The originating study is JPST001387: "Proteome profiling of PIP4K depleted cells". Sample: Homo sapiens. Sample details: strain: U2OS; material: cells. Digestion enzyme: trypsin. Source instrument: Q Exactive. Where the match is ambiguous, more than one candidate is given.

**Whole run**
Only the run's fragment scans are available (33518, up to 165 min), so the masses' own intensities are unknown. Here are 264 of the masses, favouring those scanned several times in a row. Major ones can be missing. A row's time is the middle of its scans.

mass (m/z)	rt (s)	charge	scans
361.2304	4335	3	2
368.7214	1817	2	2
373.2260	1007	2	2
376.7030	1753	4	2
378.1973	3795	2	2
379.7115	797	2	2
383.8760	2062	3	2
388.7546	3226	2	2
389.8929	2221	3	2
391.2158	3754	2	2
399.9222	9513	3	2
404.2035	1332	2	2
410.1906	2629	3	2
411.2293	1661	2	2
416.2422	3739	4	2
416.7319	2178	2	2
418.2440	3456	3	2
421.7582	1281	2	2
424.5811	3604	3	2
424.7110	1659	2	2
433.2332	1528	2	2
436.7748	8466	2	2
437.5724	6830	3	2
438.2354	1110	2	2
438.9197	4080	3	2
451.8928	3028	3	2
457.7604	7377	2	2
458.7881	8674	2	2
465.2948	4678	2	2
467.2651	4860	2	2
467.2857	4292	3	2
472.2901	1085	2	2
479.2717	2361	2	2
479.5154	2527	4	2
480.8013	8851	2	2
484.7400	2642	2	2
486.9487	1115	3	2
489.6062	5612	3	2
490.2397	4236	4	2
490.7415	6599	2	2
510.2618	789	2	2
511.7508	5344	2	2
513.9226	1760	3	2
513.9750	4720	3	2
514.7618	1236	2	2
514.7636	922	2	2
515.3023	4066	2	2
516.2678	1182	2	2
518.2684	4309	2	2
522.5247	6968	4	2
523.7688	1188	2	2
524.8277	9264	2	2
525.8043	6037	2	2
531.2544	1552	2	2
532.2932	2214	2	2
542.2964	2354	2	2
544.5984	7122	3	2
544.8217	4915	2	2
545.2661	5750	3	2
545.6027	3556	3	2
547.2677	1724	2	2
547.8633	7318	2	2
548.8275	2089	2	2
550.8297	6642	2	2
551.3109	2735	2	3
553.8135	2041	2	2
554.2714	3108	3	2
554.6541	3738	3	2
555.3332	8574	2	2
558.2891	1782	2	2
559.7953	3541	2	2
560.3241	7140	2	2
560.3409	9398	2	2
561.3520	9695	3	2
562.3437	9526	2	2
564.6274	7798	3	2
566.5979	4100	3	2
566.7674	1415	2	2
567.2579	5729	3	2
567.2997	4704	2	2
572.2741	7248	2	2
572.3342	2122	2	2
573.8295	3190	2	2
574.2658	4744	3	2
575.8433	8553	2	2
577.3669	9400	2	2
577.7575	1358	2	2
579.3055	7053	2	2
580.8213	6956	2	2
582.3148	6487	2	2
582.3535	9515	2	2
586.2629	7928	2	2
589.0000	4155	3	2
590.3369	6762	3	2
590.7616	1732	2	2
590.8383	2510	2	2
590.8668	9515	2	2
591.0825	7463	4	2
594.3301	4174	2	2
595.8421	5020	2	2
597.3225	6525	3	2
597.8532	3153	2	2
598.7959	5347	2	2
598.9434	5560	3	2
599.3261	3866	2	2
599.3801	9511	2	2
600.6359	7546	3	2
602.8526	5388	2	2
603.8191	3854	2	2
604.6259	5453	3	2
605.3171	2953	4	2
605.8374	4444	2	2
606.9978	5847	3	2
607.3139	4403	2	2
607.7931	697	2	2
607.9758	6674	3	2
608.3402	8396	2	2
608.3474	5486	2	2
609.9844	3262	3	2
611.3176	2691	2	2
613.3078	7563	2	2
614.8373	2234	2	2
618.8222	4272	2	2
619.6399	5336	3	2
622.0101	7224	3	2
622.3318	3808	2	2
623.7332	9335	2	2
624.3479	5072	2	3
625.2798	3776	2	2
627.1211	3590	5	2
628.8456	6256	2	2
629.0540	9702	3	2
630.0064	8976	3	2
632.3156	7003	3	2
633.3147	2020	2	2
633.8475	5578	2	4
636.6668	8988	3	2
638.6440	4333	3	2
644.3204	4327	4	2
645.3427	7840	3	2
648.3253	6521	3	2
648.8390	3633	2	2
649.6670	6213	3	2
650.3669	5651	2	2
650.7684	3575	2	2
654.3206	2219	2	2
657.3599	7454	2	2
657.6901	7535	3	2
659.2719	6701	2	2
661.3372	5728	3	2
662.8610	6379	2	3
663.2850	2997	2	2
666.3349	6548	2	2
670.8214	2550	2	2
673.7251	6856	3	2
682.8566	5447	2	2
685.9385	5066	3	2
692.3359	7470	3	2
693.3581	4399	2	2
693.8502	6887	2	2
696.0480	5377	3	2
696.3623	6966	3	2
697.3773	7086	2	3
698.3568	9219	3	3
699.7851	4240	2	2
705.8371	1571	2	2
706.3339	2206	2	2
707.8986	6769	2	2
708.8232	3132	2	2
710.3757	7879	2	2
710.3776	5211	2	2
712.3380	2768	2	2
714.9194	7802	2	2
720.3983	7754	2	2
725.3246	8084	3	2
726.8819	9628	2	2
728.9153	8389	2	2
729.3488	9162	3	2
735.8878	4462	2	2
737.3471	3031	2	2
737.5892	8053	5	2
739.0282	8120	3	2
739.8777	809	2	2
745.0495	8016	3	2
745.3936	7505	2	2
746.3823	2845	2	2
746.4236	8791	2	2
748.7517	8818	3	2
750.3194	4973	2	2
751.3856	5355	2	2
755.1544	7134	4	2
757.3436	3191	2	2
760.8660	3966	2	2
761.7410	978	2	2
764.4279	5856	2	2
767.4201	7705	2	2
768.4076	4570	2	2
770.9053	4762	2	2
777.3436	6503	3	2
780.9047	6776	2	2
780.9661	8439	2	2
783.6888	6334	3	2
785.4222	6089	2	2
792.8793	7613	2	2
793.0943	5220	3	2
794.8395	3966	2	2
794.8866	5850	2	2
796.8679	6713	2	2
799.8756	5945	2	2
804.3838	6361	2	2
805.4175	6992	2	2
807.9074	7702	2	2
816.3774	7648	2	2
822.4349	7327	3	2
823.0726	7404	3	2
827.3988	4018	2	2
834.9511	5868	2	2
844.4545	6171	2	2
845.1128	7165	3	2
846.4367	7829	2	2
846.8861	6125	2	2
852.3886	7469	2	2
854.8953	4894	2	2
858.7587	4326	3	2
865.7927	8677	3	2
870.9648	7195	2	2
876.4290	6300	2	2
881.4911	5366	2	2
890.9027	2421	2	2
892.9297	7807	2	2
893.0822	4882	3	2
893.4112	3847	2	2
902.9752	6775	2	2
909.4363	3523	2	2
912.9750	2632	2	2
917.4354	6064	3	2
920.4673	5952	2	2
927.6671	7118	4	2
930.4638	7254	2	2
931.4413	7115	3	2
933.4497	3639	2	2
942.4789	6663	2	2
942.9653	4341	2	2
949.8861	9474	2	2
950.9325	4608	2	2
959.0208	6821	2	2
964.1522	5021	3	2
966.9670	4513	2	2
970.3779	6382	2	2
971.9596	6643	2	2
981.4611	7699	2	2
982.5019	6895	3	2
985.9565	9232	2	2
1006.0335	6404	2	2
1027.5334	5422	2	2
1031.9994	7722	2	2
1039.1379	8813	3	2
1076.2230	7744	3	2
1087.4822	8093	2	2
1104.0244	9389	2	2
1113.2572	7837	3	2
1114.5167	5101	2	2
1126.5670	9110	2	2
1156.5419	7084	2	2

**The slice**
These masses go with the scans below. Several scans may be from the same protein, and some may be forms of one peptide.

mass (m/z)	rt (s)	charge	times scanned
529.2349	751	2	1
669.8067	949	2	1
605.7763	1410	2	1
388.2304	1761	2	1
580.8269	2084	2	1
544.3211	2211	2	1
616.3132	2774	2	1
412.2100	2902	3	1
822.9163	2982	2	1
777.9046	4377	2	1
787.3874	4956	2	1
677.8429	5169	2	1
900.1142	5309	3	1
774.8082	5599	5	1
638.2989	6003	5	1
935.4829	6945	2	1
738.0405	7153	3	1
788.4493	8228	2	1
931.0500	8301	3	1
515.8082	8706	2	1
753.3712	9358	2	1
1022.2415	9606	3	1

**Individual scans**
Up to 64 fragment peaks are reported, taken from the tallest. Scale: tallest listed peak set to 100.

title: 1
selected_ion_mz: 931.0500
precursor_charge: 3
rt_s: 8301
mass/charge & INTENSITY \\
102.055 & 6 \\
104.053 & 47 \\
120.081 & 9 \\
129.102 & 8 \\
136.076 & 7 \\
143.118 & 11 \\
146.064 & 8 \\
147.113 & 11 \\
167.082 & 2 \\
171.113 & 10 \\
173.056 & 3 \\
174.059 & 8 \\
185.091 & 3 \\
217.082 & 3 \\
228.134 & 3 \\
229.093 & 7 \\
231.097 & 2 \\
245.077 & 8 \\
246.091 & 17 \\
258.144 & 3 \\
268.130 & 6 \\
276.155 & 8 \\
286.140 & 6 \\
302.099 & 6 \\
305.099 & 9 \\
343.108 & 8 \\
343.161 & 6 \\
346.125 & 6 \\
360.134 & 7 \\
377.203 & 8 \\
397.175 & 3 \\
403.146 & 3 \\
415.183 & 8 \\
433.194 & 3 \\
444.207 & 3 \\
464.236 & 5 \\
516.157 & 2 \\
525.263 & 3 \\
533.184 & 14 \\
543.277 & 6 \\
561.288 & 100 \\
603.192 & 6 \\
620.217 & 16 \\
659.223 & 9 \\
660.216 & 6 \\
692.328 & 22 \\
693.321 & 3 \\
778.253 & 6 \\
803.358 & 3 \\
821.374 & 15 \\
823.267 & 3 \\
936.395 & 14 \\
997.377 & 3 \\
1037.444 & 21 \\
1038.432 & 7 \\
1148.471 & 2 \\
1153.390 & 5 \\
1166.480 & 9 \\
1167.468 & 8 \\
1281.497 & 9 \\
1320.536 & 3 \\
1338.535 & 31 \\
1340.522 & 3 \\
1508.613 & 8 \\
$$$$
Sequences that fit: {"[Acetyl]-MMNNSGYSDAGLGLGDETDEMPSTEK": "near certain"}
Peak annotations:
147.113 y1
276.155 y2
377.203 y3
464.236 y4
561.288 y5
692.328 y6
821.374 y7
936.395 y8
1037.444 y9
1166.480 y10
1338.535 y12
174.059 b1
305.099 b2
533.184 b4
620.217 b5
1340.522 b13
129.102 y1-H2O
258.144 y2-H2O
543.277 y5-H2O
803.358 y7-H2O
1148.471 y10-H2O
1320.536 y12-H2O
516.157 b4-NH3
603.192 b5-NH3
659.223 b6-H2O
660.216 b6-NH3
823.267 b7-NH3
1153.390 b11-NH3
146.064 a1
143.118 int GL-CO
167.082 int PS-H2O
171.113 int GL
173.056 int GD
185.091 int PS
217.082 int TD
228.134 int GLG
229.093 int NN
231.097 int ET
245.077 int DE
246.091 int MN
286.140 int LGD
302.099 int GDE
343.161 int GLGD
346.125 int DET
360.134 int MNN
403.146 int GDET
415.183 int LGDE
102.055 immonium E
104.053 immonium M
136.076 immonium Y

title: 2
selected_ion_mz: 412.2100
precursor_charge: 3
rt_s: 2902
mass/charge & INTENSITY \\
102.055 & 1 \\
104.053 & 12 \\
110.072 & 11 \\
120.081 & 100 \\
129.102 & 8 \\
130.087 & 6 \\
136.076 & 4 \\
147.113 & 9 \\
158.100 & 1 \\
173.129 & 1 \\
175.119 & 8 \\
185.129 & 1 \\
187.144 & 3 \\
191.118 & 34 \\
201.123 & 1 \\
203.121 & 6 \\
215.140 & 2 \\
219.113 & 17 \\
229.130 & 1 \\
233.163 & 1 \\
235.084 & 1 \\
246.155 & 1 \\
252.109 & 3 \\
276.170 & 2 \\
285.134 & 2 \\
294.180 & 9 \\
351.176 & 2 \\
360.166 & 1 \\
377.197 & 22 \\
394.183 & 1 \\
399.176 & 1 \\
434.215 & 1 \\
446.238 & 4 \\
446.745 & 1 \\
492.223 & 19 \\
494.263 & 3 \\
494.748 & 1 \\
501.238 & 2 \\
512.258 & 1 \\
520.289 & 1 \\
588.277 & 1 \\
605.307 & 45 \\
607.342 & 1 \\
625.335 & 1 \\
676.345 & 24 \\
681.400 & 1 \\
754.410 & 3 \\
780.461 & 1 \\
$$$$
Sequences that fit: {"TLESQAVETEK": "near certain"}
Peak annotations:
147.113 y1
377.197 y3
605.307 y5
676.345 y6
215.140 b2
129.102 y1-H2O
130.087 y1-NH3
360.166 y3-NH3
588.277 y5-NH3
187.144 a2
102.055 immonium E

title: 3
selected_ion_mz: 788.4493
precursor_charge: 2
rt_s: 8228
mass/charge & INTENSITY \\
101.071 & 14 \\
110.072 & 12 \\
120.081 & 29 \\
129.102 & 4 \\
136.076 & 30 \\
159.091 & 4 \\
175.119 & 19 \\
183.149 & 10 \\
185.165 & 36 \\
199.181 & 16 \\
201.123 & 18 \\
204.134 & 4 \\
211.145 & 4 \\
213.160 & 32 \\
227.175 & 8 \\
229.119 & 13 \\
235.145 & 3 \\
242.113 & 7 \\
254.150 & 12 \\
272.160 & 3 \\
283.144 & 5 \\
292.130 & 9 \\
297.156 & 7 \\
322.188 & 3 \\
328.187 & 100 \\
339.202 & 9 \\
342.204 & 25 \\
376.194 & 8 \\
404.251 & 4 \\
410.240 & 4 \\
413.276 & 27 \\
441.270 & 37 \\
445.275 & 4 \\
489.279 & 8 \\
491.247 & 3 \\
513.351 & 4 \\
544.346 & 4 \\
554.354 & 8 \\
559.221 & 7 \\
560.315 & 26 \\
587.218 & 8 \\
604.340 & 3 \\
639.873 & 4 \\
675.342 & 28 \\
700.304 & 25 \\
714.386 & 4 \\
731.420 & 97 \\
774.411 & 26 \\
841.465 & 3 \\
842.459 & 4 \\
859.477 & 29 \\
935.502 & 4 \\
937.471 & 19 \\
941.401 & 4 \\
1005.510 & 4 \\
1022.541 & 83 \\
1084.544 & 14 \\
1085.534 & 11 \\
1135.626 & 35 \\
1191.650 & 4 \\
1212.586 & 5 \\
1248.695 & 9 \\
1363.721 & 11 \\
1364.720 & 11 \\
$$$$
Sequences that fit: {"VLDIIYQPQAIFR": "near certain"}
Peak annotations:
175.119 y1
322.188 y2
731.420 y6
859.477 y7
1022.541 y8
1135.626 y9
213.160 b2
328.187 b3
441.270 b4
554.354 b5
489.279 y4-NH3
714.386 y6-NH3
1005.510 y8-NH3
185.165 a2
413.276 a4
199.181 int II-CO
201.123 int LD-CO
227.175 int II
229.119 int LD
292.130 int YQ
297.156 int PQA
342.204 int LDI
410.240 int PQAI
101.071 immonium Q
120.081 immonium F
136.076 immonium Y

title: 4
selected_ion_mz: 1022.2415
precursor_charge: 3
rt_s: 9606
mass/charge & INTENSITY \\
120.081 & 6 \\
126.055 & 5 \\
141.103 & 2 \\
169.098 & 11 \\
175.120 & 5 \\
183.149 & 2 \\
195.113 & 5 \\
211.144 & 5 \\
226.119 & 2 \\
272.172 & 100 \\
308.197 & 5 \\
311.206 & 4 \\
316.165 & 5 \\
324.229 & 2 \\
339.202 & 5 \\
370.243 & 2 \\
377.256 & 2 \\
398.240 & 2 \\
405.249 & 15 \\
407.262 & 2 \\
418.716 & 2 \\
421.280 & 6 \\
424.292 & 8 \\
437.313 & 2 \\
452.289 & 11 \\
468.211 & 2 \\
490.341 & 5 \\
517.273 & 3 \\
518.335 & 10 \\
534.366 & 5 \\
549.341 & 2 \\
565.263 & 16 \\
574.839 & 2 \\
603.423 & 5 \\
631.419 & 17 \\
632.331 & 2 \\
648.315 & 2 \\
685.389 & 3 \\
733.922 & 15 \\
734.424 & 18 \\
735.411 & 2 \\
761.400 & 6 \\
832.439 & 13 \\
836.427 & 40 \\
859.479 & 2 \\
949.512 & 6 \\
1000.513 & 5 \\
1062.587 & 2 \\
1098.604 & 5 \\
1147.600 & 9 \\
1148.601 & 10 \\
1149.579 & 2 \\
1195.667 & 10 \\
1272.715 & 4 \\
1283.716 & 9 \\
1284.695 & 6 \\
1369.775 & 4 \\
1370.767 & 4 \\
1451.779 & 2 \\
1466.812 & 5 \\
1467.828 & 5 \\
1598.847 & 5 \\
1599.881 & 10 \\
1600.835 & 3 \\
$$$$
Sequences that fit: {"GPALLPPPPQMLAPAFPPPLLLPPPTGDPR": "very likely"}
Peak annotations:
175.120 y1
272.172 y2
836.427 y8
418.716 y8++
949.512 y9
1062.587 y10
1272.715 y12
1369.775 y13
685.389 y13++
1466.812 y14
733.922 y14++
226.119 b3
339.202 b4
452.289 b5
549.341 b6
1283.716 b13
1451.779 b15
1598.847 b16
1195.667 b12-NH3
311.206 a4
424.292 a5
141.103 int PA-CO
169.098 int PA
183.149 int LP-CO
195.113 int PP
211.144 int LP
308.197 int LPP
316.165 int PAF
324.229 int LLP
405.249 int LPPP
421.280 int LLPP
437.313 int PLLL
468.211 int PPTGD
517.273 int PPPPQ
518.335 int PPPLL
534.366 int PPLLL
565.263 int PPPTGD
631.419 int PPPLLL
648.315 int PPPPQM
120.081 immonium F
734.424 y14++ iso1
1370.767 y13 iso1

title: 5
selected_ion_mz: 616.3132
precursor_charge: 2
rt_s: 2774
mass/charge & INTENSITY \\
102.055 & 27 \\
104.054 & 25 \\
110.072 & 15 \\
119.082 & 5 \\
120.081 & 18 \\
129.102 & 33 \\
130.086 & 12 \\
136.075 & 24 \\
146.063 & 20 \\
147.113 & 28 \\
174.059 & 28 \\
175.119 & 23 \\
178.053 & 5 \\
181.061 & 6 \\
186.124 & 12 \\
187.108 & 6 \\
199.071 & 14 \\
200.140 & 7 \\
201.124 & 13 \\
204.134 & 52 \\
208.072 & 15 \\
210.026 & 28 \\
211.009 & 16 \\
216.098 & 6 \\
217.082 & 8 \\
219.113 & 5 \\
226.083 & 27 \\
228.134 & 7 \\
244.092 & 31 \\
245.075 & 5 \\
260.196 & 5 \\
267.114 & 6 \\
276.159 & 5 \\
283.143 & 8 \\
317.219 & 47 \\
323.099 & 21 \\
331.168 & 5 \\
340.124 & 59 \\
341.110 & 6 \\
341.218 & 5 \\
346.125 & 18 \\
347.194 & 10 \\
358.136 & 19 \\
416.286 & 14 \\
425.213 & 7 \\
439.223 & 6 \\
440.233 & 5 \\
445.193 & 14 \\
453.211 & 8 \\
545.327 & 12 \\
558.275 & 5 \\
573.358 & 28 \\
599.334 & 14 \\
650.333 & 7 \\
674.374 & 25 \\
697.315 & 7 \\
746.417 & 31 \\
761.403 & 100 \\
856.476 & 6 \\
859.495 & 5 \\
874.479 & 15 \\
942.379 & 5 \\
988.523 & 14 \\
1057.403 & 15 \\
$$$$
Sequences that fit: {"ENNLSEEVLGK": "near certain"}
Peak annotations:
147.113 y1
204.134 y2
317.219 y3
416.286 y4
545.327 y5
674.374 y6
761.403 y7
874.479 y8
988.523 y9
244.092 b2
358.136 b3
129.102 y1-H2O
130.086 y1-NH3
186.124 y2-H2O
187.108 y2-NH3
856.476 y8-H2O
226.083 b2-H2O
340.124 b3-H2O
341.110 b3-NH3
453.211 b4-H2O
102.055 a1
216.098 a2
199.071 int SE-H2O
200.140 int NL-CO
201.124 int LS
217.082 int SE
228.134 int NL
346.125 int SEE
445.193 int SEEV

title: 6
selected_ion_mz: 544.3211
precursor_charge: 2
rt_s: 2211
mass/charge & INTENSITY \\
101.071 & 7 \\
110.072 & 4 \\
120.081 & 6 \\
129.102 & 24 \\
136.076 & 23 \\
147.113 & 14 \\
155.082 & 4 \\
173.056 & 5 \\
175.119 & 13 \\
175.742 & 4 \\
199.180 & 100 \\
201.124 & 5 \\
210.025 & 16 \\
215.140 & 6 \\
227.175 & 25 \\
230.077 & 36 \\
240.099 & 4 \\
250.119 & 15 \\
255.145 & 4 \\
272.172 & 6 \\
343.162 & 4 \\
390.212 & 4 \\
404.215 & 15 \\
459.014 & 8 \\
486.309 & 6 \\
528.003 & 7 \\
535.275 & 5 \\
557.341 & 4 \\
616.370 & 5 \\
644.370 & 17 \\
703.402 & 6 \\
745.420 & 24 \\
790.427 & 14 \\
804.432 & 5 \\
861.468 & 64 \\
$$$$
Sequences that fit: {"LIASSLVAGEK": "near certain"}
Peak annotations:
147.113 y1
404.215 y4
616.370 y6
703.402 y7
790.427 y8
861.468 y9
227.175 b2
129.102 y1-H2O
199.180 a2
201.124 int SL
Likely interfering peptide: DNLTSATLPR/2 at m/z 544.29, with y1 175.119, b2 230.077, y2 272.172, b3 343.162, y5 557.341, y6 644.370, y7 745.420

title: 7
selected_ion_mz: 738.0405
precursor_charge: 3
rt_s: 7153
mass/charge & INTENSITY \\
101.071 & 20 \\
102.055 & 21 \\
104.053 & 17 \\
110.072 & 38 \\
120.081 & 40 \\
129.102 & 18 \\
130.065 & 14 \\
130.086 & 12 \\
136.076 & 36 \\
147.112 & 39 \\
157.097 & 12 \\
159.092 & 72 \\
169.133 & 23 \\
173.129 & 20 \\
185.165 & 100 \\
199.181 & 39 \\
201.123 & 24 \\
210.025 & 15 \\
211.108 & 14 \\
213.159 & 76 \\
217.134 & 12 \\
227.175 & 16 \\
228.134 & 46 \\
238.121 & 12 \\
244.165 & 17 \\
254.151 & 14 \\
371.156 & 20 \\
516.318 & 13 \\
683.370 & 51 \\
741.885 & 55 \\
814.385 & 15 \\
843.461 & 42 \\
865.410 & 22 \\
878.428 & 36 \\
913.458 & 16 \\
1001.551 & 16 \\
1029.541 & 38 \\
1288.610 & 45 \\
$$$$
Sequences that fit: {"DSSKRIC[Carbamidomethyl]VANTHLYWHPK": "likely"}
Peak annotations:
147.112 y1
244.165 y2
843.461 y6
683.370 y11++
741.885 b13++
129.102 y1-H2O
130.086 y1-NH3
110.072 immonium H
136.076 immonium Y
159.092 immonium W

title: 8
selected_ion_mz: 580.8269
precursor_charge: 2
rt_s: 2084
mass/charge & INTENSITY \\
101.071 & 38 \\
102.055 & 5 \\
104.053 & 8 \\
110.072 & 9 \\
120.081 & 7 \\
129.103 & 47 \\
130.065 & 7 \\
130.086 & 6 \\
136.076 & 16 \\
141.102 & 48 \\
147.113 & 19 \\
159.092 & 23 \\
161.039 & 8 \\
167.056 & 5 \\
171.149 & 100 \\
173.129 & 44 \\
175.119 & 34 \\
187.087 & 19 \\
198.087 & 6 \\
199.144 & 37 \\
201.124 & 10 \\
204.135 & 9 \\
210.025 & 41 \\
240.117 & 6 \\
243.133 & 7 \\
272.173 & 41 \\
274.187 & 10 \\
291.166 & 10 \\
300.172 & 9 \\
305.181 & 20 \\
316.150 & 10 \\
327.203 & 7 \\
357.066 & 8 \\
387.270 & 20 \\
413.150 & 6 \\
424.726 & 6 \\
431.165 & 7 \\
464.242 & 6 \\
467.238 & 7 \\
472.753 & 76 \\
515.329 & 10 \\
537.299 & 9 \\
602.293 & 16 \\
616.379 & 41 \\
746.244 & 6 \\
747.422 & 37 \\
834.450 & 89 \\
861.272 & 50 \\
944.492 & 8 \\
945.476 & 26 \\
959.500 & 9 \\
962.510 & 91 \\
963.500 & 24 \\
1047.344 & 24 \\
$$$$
Sequences that fit: {"VVQSMTQLVR": "near certain"}
Peak annotations:
175.119 y1
274.187 y2
387.270 y3
515.329 y4
616.379 y5
747.422 y6
834.450 y7
962.510 y8
199.144 b2
327.203 b3
944.492 y8-H2O
945.476 y8-NH3
472.753 y8-H2O++
171.149 a2
101.071 immonium Q
104.053 immonium M

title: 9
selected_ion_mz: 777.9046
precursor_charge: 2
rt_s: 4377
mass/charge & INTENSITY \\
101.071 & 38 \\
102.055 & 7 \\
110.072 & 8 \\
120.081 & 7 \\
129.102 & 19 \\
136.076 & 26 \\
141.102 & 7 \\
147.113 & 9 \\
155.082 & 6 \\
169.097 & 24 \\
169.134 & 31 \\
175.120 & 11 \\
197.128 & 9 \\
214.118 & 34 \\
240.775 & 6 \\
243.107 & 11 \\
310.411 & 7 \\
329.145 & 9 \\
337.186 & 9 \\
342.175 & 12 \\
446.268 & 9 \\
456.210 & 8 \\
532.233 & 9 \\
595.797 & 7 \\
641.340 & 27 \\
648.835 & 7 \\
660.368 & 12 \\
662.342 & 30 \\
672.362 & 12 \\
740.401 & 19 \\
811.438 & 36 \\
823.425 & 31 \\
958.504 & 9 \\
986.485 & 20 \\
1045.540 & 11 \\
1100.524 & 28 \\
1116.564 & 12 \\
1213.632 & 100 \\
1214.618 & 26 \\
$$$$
Sequences that fit: {"VNQPASFAVQLN[Ammonia-loss]GAR": "toss-up", "VNQPASFAVQ[Ammonia-loss]LNGAR": "long shot"}
These differ only in where the modification sits.
Peak annotations, taking the likeliest candidate:
175.120 y1
641.340 y6
740.401 y7
811.438 y8
958.504 y9
1045.540 y10
1116.564 y11
1213.632 y12
214.118 b2
342.175 b3
662.342 y13-H2O++
141.102 int PA-CO
169.097 int PA
243.107 int NQ
101.071 immonium Q
120.081 immonium F

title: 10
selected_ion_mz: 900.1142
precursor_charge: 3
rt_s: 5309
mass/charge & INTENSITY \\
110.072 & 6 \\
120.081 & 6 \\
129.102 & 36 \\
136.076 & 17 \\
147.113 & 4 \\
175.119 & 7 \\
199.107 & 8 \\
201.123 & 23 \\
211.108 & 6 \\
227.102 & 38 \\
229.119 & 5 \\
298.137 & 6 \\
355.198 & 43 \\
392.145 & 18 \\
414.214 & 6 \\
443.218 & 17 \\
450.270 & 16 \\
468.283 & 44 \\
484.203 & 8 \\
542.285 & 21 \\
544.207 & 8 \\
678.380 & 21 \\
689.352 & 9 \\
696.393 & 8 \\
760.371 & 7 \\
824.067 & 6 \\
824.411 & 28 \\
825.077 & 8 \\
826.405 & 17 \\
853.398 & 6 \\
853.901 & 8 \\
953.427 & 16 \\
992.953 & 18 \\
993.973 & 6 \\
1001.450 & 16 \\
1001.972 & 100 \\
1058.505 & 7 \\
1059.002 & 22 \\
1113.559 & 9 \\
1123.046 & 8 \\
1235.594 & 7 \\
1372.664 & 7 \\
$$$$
Sequences that fit: {"EVPEKLPEAADFGTTSSLHFVHMR": "near certain"}
Peak annotations:
175.119 y1
443.218 y3
542.285 y4
689.352 y5
826.405 y6
1113.559 y9
1372.664 y12
760.371 y13++
853.398 y15++
1001.972 y18++
1058.505 y19++
1235.594 y22++
229.119 b2
696.393 b6
992.953 y18-H2O++
211.108 b2-H2O
678.380 b6-H2O
201.123 a2
199.107 int PE-CO
227.102 int PE
298.137 int PEA
355.198 int PEK
468.283 int PEKL
484.203 int PEAAD
110.072 immonium H
120.081 immonium F
853.901 y15++ iso1

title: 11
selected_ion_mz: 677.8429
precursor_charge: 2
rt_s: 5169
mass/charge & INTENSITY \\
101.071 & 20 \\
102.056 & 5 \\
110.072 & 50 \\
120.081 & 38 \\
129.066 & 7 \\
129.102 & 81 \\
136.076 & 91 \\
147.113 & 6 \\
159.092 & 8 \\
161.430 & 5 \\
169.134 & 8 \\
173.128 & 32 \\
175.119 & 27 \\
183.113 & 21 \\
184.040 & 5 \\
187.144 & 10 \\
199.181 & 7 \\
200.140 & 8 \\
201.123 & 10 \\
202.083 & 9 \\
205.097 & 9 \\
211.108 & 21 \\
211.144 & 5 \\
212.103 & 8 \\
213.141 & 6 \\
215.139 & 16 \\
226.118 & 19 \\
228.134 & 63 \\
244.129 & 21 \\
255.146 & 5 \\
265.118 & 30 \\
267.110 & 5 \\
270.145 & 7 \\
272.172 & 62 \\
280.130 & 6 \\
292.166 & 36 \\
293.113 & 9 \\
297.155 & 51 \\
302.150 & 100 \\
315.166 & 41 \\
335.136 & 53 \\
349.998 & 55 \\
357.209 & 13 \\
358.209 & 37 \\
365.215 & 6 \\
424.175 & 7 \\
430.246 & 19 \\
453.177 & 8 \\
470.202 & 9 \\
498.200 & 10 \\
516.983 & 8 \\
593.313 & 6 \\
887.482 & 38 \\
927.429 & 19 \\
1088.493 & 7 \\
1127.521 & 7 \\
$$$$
Sequences that fit: {"LNSIGNYYKPW": "near certain"}
Peak annotations:
205.097 y1
302.150 y2
430.246 y3
593.313 y4
927.429 y7
228.134 b2
315.166 b3
211.108 b2-NH3
297.155 b3-H2O
200.140 a2
335.136 int GNY
498.200 int GNYY
136.076 immonium Y
159.092 immonium W

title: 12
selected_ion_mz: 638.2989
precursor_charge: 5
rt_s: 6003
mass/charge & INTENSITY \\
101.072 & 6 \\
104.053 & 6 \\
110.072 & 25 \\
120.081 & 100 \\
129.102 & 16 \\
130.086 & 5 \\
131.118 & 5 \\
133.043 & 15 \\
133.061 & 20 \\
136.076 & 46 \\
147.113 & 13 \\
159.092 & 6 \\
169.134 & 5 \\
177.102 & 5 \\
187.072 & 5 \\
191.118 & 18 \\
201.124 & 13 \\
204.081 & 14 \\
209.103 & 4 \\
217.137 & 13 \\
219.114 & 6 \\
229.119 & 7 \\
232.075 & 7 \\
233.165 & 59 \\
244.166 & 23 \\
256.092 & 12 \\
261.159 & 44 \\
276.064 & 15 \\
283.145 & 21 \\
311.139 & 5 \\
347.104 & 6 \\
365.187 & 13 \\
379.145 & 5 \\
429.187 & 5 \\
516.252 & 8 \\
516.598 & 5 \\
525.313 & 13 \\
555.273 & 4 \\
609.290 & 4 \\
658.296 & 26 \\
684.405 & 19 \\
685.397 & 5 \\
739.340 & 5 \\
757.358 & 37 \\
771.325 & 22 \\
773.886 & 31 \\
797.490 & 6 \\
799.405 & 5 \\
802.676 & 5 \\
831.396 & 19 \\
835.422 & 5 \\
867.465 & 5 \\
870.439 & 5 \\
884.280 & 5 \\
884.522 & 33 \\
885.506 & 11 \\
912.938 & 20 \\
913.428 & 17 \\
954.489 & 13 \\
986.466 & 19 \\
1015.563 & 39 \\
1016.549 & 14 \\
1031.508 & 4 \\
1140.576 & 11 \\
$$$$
Sequences that fit: {"YQHTGAVLDC[Carbamidomethyl]AFYDPTHAWSGGLDHQLK": "very likely"}
Peak annotations:
147.113 y1
525.313 y4
867.465 y8
954.489 y9
1140.576 y10
773.886 y14++
831.396 y15++
912.938 y16++
986.466 y17++
429.187 b3
658.296 b6
757.358 b7
870.439 b8
129.102 y1-H2O
130.086 y1-NH3
739.340 b7-H2O
191.118 int AF-CO
201.124 int LD-CO
204.081 int C[Carbamidomethyl]A-CO
209.103 int HA
219.114 int AF
229.119 int LD
232.075 int C[Carbamidomethyl]A
276.064 int DC[Carbamidomethyl]
283.145 int FY-CO
311.139 int FY
379.145 int C[Carbamidomethyl]AF
101.072 immonium Q
110.072 immonium H
120.081 immonium F
133.043 immonium C(cam)
136.076 immonium Y
159.092 immonium W

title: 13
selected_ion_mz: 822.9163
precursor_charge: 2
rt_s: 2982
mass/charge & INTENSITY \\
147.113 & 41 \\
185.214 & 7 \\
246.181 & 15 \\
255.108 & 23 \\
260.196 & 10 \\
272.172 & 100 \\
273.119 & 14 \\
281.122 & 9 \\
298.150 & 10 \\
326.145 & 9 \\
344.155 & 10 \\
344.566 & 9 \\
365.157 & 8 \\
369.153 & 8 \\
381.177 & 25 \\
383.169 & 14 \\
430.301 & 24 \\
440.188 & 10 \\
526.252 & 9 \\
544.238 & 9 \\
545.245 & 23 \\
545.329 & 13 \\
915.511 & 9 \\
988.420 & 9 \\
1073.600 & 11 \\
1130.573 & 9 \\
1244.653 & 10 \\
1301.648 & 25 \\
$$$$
Sequences that fit: {"AGSGAGGGGSAEQLDALVK": "near certain"}
Peak annotations:
147.113 y1
246.181 y2
430.301 y4
545.329 y5
915.511 y8
1073.600 y10
1244.653 y13
1301.648 y14
273.119 b4
344.155 b5
255.108 b4-H2O
326.145 b5-H2O
383.169 b6-H2O
440.188 b7-H2O

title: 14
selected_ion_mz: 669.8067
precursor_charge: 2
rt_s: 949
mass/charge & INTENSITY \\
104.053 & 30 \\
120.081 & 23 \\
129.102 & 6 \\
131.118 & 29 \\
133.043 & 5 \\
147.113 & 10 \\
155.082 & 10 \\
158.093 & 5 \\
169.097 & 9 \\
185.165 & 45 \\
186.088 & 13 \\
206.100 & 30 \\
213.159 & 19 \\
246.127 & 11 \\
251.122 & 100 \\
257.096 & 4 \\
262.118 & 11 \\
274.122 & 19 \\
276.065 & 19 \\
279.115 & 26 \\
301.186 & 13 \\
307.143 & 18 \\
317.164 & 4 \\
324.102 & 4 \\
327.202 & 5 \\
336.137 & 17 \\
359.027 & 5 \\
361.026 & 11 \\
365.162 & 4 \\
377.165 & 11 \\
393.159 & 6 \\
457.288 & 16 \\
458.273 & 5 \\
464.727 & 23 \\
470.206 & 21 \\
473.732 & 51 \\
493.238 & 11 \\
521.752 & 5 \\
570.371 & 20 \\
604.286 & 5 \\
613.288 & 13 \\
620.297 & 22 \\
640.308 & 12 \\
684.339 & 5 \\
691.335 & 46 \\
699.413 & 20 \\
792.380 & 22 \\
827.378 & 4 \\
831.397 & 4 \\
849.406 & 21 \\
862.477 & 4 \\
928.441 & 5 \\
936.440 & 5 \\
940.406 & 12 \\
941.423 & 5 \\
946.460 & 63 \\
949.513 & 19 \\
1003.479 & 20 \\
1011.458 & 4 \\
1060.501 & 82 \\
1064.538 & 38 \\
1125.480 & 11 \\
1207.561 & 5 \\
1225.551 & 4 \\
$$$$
Sequences that fit: {"MFGGPGTASRPSSS": "near certain"}
Peak annotations:
377.165 y4
620.297 y6
691.335 y7
792.380 y8
849.406 y9
946.460 y10
473.732 y10++
1003.479 y11
1060.501 y12
1207.561 y13
604.286 y13++
279.115 b2
336.137 b3
393.159 b4
831.397 y9-H2O
928.441 y10-H2O
464.727 y10-H2O++
493.238 y11-H2O++
251.122 a2
365.162 a4
155.082 int GP
262.118 int FGG
104.053 immonium M
120.081 immonium F

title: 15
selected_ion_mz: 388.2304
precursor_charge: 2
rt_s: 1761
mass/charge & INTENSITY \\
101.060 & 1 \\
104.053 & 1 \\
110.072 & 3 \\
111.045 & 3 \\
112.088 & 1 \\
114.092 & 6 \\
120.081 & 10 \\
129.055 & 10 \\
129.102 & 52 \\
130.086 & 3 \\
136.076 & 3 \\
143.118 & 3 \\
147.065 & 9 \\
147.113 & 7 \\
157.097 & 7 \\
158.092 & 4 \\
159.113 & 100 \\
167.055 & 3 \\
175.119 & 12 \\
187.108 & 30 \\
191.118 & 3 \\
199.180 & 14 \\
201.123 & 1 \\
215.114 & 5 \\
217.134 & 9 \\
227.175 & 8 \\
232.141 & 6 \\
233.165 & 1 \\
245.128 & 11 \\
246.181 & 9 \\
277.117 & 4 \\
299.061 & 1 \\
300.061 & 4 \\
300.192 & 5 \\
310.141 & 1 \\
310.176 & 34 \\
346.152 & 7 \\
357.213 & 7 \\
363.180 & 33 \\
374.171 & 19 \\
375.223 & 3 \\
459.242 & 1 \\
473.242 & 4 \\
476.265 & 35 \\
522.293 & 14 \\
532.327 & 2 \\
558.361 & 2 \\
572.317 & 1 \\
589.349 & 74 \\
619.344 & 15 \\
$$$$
Sequences that fit: {"SVLIMGR": "very likely"}
Peak annotations:
175.119 y1
232.141 y2
363.180 y3
476.265 y4
589.349 y5
187.108 b2
300.192 b3
158.092 y1-NH3
215.114 y2-NH3
346.152 y3-NH3
459.242 y4-NH3
572.317 y5-NH3
159.113 a2
199.180 int LI-CO
227.175 int LI
104.053 immonium M
112.088 immonium R-NH3

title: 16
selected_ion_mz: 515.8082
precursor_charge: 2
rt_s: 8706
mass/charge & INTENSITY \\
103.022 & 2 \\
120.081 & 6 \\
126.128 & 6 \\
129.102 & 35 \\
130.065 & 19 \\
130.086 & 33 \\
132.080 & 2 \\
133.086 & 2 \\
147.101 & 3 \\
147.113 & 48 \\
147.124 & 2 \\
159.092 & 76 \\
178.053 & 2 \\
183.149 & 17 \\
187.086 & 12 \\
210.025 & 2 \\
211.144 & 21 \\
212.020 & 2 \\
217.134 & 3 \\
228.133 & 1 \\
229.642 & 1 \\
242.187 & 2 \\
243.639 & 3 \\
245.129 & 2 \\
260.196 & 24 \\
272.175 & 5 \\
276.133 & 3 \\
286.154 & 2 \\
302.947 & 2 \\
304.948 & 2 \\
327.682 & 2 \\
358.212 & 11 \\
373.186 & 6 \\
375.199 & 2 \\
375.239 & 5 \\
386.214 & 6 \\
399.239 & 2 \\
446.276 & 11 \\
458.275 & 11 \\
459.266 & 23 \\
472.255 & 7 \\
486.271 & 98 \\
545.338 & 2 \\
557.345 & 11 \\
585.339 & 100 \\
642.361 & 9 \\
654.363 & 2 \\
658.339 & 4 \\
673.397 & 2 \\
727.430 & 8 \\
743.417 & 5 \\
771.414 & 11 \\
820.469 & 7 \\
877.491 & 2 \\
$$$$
Sequences that fit: {"PIFVQWLK": "very likely", "PIFQVWLK": "long shot"}
The peaks leave doubt about the order of one residue pair.
Peak annotations, taking the likeliest candidate:
147.113 y1
260.196 y2
446.276 y3
673.397 y5
820.469 y6
211.144 b2
358.212 b3
585.339 b5
771.414 b6
129.102 y1-H2O
130.086 y1-NH3
242.187 y2-H2O
183.149 a2
557.345 a5
228.133 int VQ
375.199 int FVQ
120.081 immonium F
159.092 immonium W

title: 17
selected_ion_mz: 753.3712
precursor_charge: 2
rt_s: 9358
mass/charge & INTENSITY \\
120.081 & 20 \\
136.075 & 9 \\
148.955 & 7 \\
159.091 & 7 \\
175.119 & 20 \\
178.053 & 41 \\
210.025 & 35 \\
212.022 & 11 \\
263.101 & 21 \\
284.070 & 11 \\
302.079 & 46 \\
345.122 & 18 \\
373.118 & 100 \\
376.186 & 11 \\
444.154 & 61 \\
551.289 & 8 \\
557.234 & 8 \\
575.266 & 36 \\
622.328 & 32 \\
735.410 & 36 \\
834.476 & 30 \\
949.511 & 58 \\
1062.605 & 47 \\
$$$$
Sequences that fit: {"C[Pyro-carbamidomethyl]SAAALDVLANVYR": "likely"}
Peak annotations:
175.119 y1
551.289 y4
622.328 y5
735.410 y6
834.476 y7
949.511 y8
1062.605 y9
302.079 b3
373.118 b4
444.154 b5
557.234 b6
284.070 b3-H2O
345.122 a4
136.075 immonium Y

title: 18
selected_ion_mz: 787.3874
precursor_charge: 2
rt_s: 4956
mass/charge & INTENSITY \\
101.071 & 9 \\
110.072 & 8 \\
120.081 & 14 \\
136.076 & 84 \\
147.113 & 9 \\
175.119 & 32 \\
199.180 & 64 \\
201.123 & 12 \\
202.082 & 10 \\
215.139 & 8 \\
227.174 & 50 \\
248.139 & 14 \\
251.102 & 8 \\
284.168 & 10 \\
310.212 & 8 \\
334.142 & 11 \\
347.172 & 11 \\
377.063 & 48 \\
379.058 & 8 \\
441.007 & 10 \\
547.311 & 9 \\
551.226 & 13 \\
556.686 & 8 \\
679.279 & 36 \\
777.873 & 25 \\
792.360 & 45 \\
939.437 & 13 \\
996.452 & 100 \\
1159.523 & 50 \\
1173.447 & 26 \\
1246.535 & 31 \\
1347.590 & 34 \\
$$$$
Sequences that fit: {"LLTSYGFIQC[Carbamidomethyl]SER": "near certain"}
Peak annotations:
175.119 y1
551.226 y4
679.279 y5
792.360 y6
939.437 y7
996.452 y8
1159.523 y9
1246.535 y10
1347.590 y11
227.174 b2
310.212 b3-H2O
199.180 a2
215.139 int LT
251.102 int SY
101.071 immonium Q
120.081 immonium F
136.076 immonium Y

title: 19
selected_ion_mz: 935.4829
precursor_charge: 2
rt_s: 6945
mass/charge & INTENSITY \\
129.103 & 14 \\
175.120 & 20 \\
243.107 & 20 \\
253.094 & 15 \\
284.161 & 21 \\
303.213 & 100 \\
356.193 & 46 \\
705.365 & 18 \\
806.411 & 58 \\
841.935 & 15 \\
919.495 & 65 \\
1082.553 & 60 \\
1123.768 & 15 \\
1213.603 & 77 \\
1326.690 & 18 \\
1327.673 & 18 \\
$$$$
Sequences that fit: {"STIGGQIMYLTGMVDKR": "near certain"}
Peak annotations:
175.120 y1
303.213 y2
705.365 y6
806.411 y7
919.495 y8
1082.553 y9
1213.603 y10
1326.690 y11
284.161 b3-H2O
243.107 int GGQ
356.193 int IGGQ

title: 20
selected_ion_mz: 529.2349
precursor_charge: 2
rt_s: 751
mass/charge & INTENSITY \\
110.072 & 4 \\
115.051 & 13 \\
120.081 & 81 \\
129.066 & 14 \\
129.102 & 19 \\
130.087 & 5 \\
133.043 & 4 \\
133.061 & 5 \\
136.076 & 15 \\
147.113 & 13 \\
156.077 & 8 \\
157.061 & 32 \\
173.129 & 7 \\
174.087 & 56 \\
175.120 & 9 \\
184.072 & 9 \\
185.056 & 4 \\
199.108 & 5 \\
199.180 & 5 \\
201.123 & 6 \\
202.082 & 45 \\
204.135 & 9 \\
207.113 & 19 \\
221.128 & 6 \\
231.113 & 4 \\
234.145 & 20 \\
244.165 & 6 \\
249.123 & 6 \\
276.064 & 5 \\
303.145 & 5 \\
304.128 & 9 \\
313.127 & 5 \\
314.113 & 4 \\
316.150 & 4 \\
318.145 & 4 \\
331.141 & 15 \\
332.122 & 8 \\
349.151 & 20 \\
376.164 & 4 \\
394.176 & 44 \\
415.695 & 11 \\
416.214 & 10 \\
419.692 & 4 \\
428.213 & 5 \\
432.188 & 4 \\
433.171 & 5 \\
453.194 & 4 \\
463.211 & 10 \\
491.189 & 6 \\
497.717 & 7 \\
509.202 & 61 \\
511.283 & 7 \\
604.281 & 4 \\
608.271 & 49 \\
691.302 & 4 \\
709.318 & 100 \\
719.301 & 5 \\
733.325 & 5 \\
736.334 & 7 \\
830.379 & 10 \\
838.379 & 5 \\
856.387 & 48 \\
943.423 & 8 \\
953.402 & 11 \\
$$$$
Sequences that fit: {"NSFTVDC[Carbamidomethyl]SK": "near certain"}
Peak annotations:
147.113 y1
234.145 y2
394.176 y3
509.202 y4
608.271 y5
709.318 y6
856.387 y7
943.423 y8
202.082 b2
349.151 b3
129.102 y1-H2O
130.087 y1-NH3
376.164 y3-H2O
491.189 y4-H2O
691.302 y6-H2O
838.379 y7-H2O
419.692 y7-H2O++
463.211 y8-H2O++
184.072 b2-H2O
185.056 b2-NH3
331.141 b3-H2O
332.122 b3-NH3
432.188 b4-H2O
433.171 b4-NH3
174.087 a2
173.129 int TV-CO
201.123 int TV
221.128 int FT-CO
231.113 int FT-H2O
249.123 int FT
276.064 int DC[Carbamidomethyl]
316.150 int TVD
120.081 immonium F
133.043 immonium C(cam)

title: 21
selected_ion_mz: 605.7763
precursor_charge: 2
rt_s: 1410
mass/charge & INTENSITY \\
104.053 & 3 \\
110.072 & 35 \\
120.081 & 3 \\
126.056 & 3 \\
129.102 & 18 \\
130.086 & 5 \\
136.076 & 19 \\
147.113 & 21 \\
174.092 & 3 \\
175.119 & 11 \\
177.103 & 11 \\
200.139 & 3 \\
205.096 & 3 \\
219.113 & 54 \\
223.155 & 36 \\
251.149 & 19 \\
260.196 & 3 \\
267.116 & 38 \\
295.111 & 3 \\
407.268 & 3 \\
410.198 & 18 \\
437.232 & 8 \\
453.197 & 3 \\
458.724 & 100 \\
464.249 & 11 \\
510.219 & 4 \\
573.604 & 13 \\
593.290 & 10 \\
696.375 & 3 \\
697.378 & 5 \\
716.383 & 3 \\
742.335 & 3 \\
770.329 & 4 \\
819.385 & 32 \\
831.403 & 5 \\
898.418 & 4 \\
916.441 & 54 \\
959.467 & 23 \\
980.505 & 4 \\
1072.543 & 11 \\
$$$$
Sequences that fit: {"YMPPEEGPYK": "near certain"}
Peak annotations:
147.113 y1
464.249 y4
593.290 y5
819.385 y7
410.198 y7++
916.441 y8
458.724 y8++
295.111 b2
129.102 y1-H2O
130.086 y1-NH3
267.116 a2
453.197 int PPEE
510.219 int PPEEG
104.053 immonium M
136.076 immonium Y

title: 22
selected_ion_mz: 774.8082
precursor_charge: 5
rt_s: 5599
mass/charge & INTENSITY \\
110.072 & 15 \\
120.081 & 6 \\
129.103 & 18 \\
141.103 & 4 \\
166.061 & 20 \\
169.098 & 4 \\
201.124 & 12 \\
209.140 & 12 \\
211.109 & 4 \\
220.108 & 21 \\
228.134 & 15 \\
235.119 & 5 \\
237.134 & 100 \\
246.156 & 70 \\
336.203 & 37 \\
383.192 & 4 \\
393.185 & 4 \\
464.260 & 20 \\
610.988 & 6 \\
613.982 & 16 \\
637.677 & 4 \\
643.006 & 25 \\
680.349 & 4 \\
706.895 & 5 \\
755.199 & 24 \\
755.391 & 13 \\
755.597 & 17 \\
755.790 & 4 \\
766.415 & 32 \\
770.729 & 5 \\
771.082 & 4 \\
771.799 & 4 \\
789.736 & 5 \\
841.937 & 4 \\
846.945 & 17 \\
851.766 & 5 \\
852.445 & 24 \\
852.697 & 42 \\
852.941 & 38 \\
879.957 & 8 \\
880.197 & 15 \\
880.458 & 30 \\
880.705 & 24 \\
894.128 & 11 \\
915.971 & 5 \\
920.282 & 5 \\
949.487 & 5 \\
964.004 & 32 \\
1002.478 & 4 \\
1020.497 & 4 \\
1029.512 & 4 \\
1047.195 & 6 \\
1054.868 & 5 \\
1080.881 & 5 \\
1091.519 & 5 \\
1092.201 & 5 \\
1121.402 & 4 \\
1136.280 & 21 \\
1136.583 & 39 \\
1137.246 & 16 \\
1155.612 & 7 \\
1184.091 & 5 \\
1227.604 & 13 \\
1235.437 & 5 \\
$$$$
Sequences that fit: {"VHVQPAVDTSGVKVSGPGVEPHGVLREVTTEFTVDAR": "toss-up"}
Peak annotations:
246.156 y2
846.945 y15++
964.004 y17++
643.006 y17+++
894.128 y25+++
1047.195 y30+++
237.134 b2
336.203 b3
464.260 b4
209.140 a2
383.192 int PAVD
110.072 immonium H
120.081 immonium F

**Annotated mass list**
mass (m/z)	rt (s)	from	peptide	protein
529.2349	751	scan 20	NSFTVDC[Carbamidomethyl]SK	FLNC
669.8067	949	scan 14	MFGGPGTASRPSSS	VIM
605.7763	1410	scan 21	YMPPEEGPYK	FLNC
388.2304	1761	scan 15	SVLIMGR	GFPT1
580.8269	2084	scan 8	VVQSMTQLVR	UBE2O
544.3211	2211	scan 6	LIASSLVAGEK	GAPVD1
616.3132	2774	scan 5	ENNLSEEVLGK	DLGAP4
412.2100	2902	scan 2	TLESQAVETEK	NLE1
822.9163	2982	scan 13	AGSGAGGGGSAEQLDALVK	GLRX5
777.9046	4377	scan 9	VNQPASFAVQLN[Ammonia-loss]GAR (only a guess)	FLNC, if the peptide is right
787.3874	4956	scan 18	LLTSYGFIQC[Carbamidomethyl]SER	CSDE1
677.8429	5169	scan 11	LNSIGNYYKPW	DHCR24
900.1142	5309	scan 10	EVPEKLPEAADFGTTSSLHFVHMR	GRSF1
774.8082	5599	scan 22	VHVQPAVDTSGVKVSGPGVEPHGVLREVTTEFTVDAR (uncertain)	FLNC, if the peptide is right
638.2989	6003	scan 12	YQHTGAVLDC[Carbamidomethyl]AFYDPTHAWSGGLDHQLK	BUB3
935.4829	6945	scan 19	STIGGQIMYLTGMVDKR	GSPT1
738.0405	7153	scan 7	DSSKRIC[Carbamidomethyl]VANTHLYWHPK (uncertain)	PDE12, if the peptide is right
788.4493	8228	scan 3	VLDIIYQPQAIFR	NLE1
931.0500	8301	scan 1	[Acetyl]-MMNNSGYSDAGLGLGDETDEMPSTEK	FLNC
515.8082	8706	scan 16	PIFVQWLK	TTN
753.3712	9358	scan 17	C[Pyro-carbamidomethyl]SAAALDVLANVYR (uncertain)	TNPO1, if the peptide is right
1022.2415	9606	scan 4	GPALLPPPPQMLAPAFPPPLLLPPPTGDPR	PRCC

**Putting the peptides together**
- Scans 1, 20 and 21: 3 peptides of Filamin-C (FLNC, Q14315). These scans cover residues 1-26, 1028-1037 and 2654-2662 of its 2725 residues. Scans 9 and 22 may belong here too.
- Scans 2 and 3: 2 peptides of Notchless protein homolog 1 (NLE1, Q9NVX2). These scans cover residues 76-99 of its 485 residues.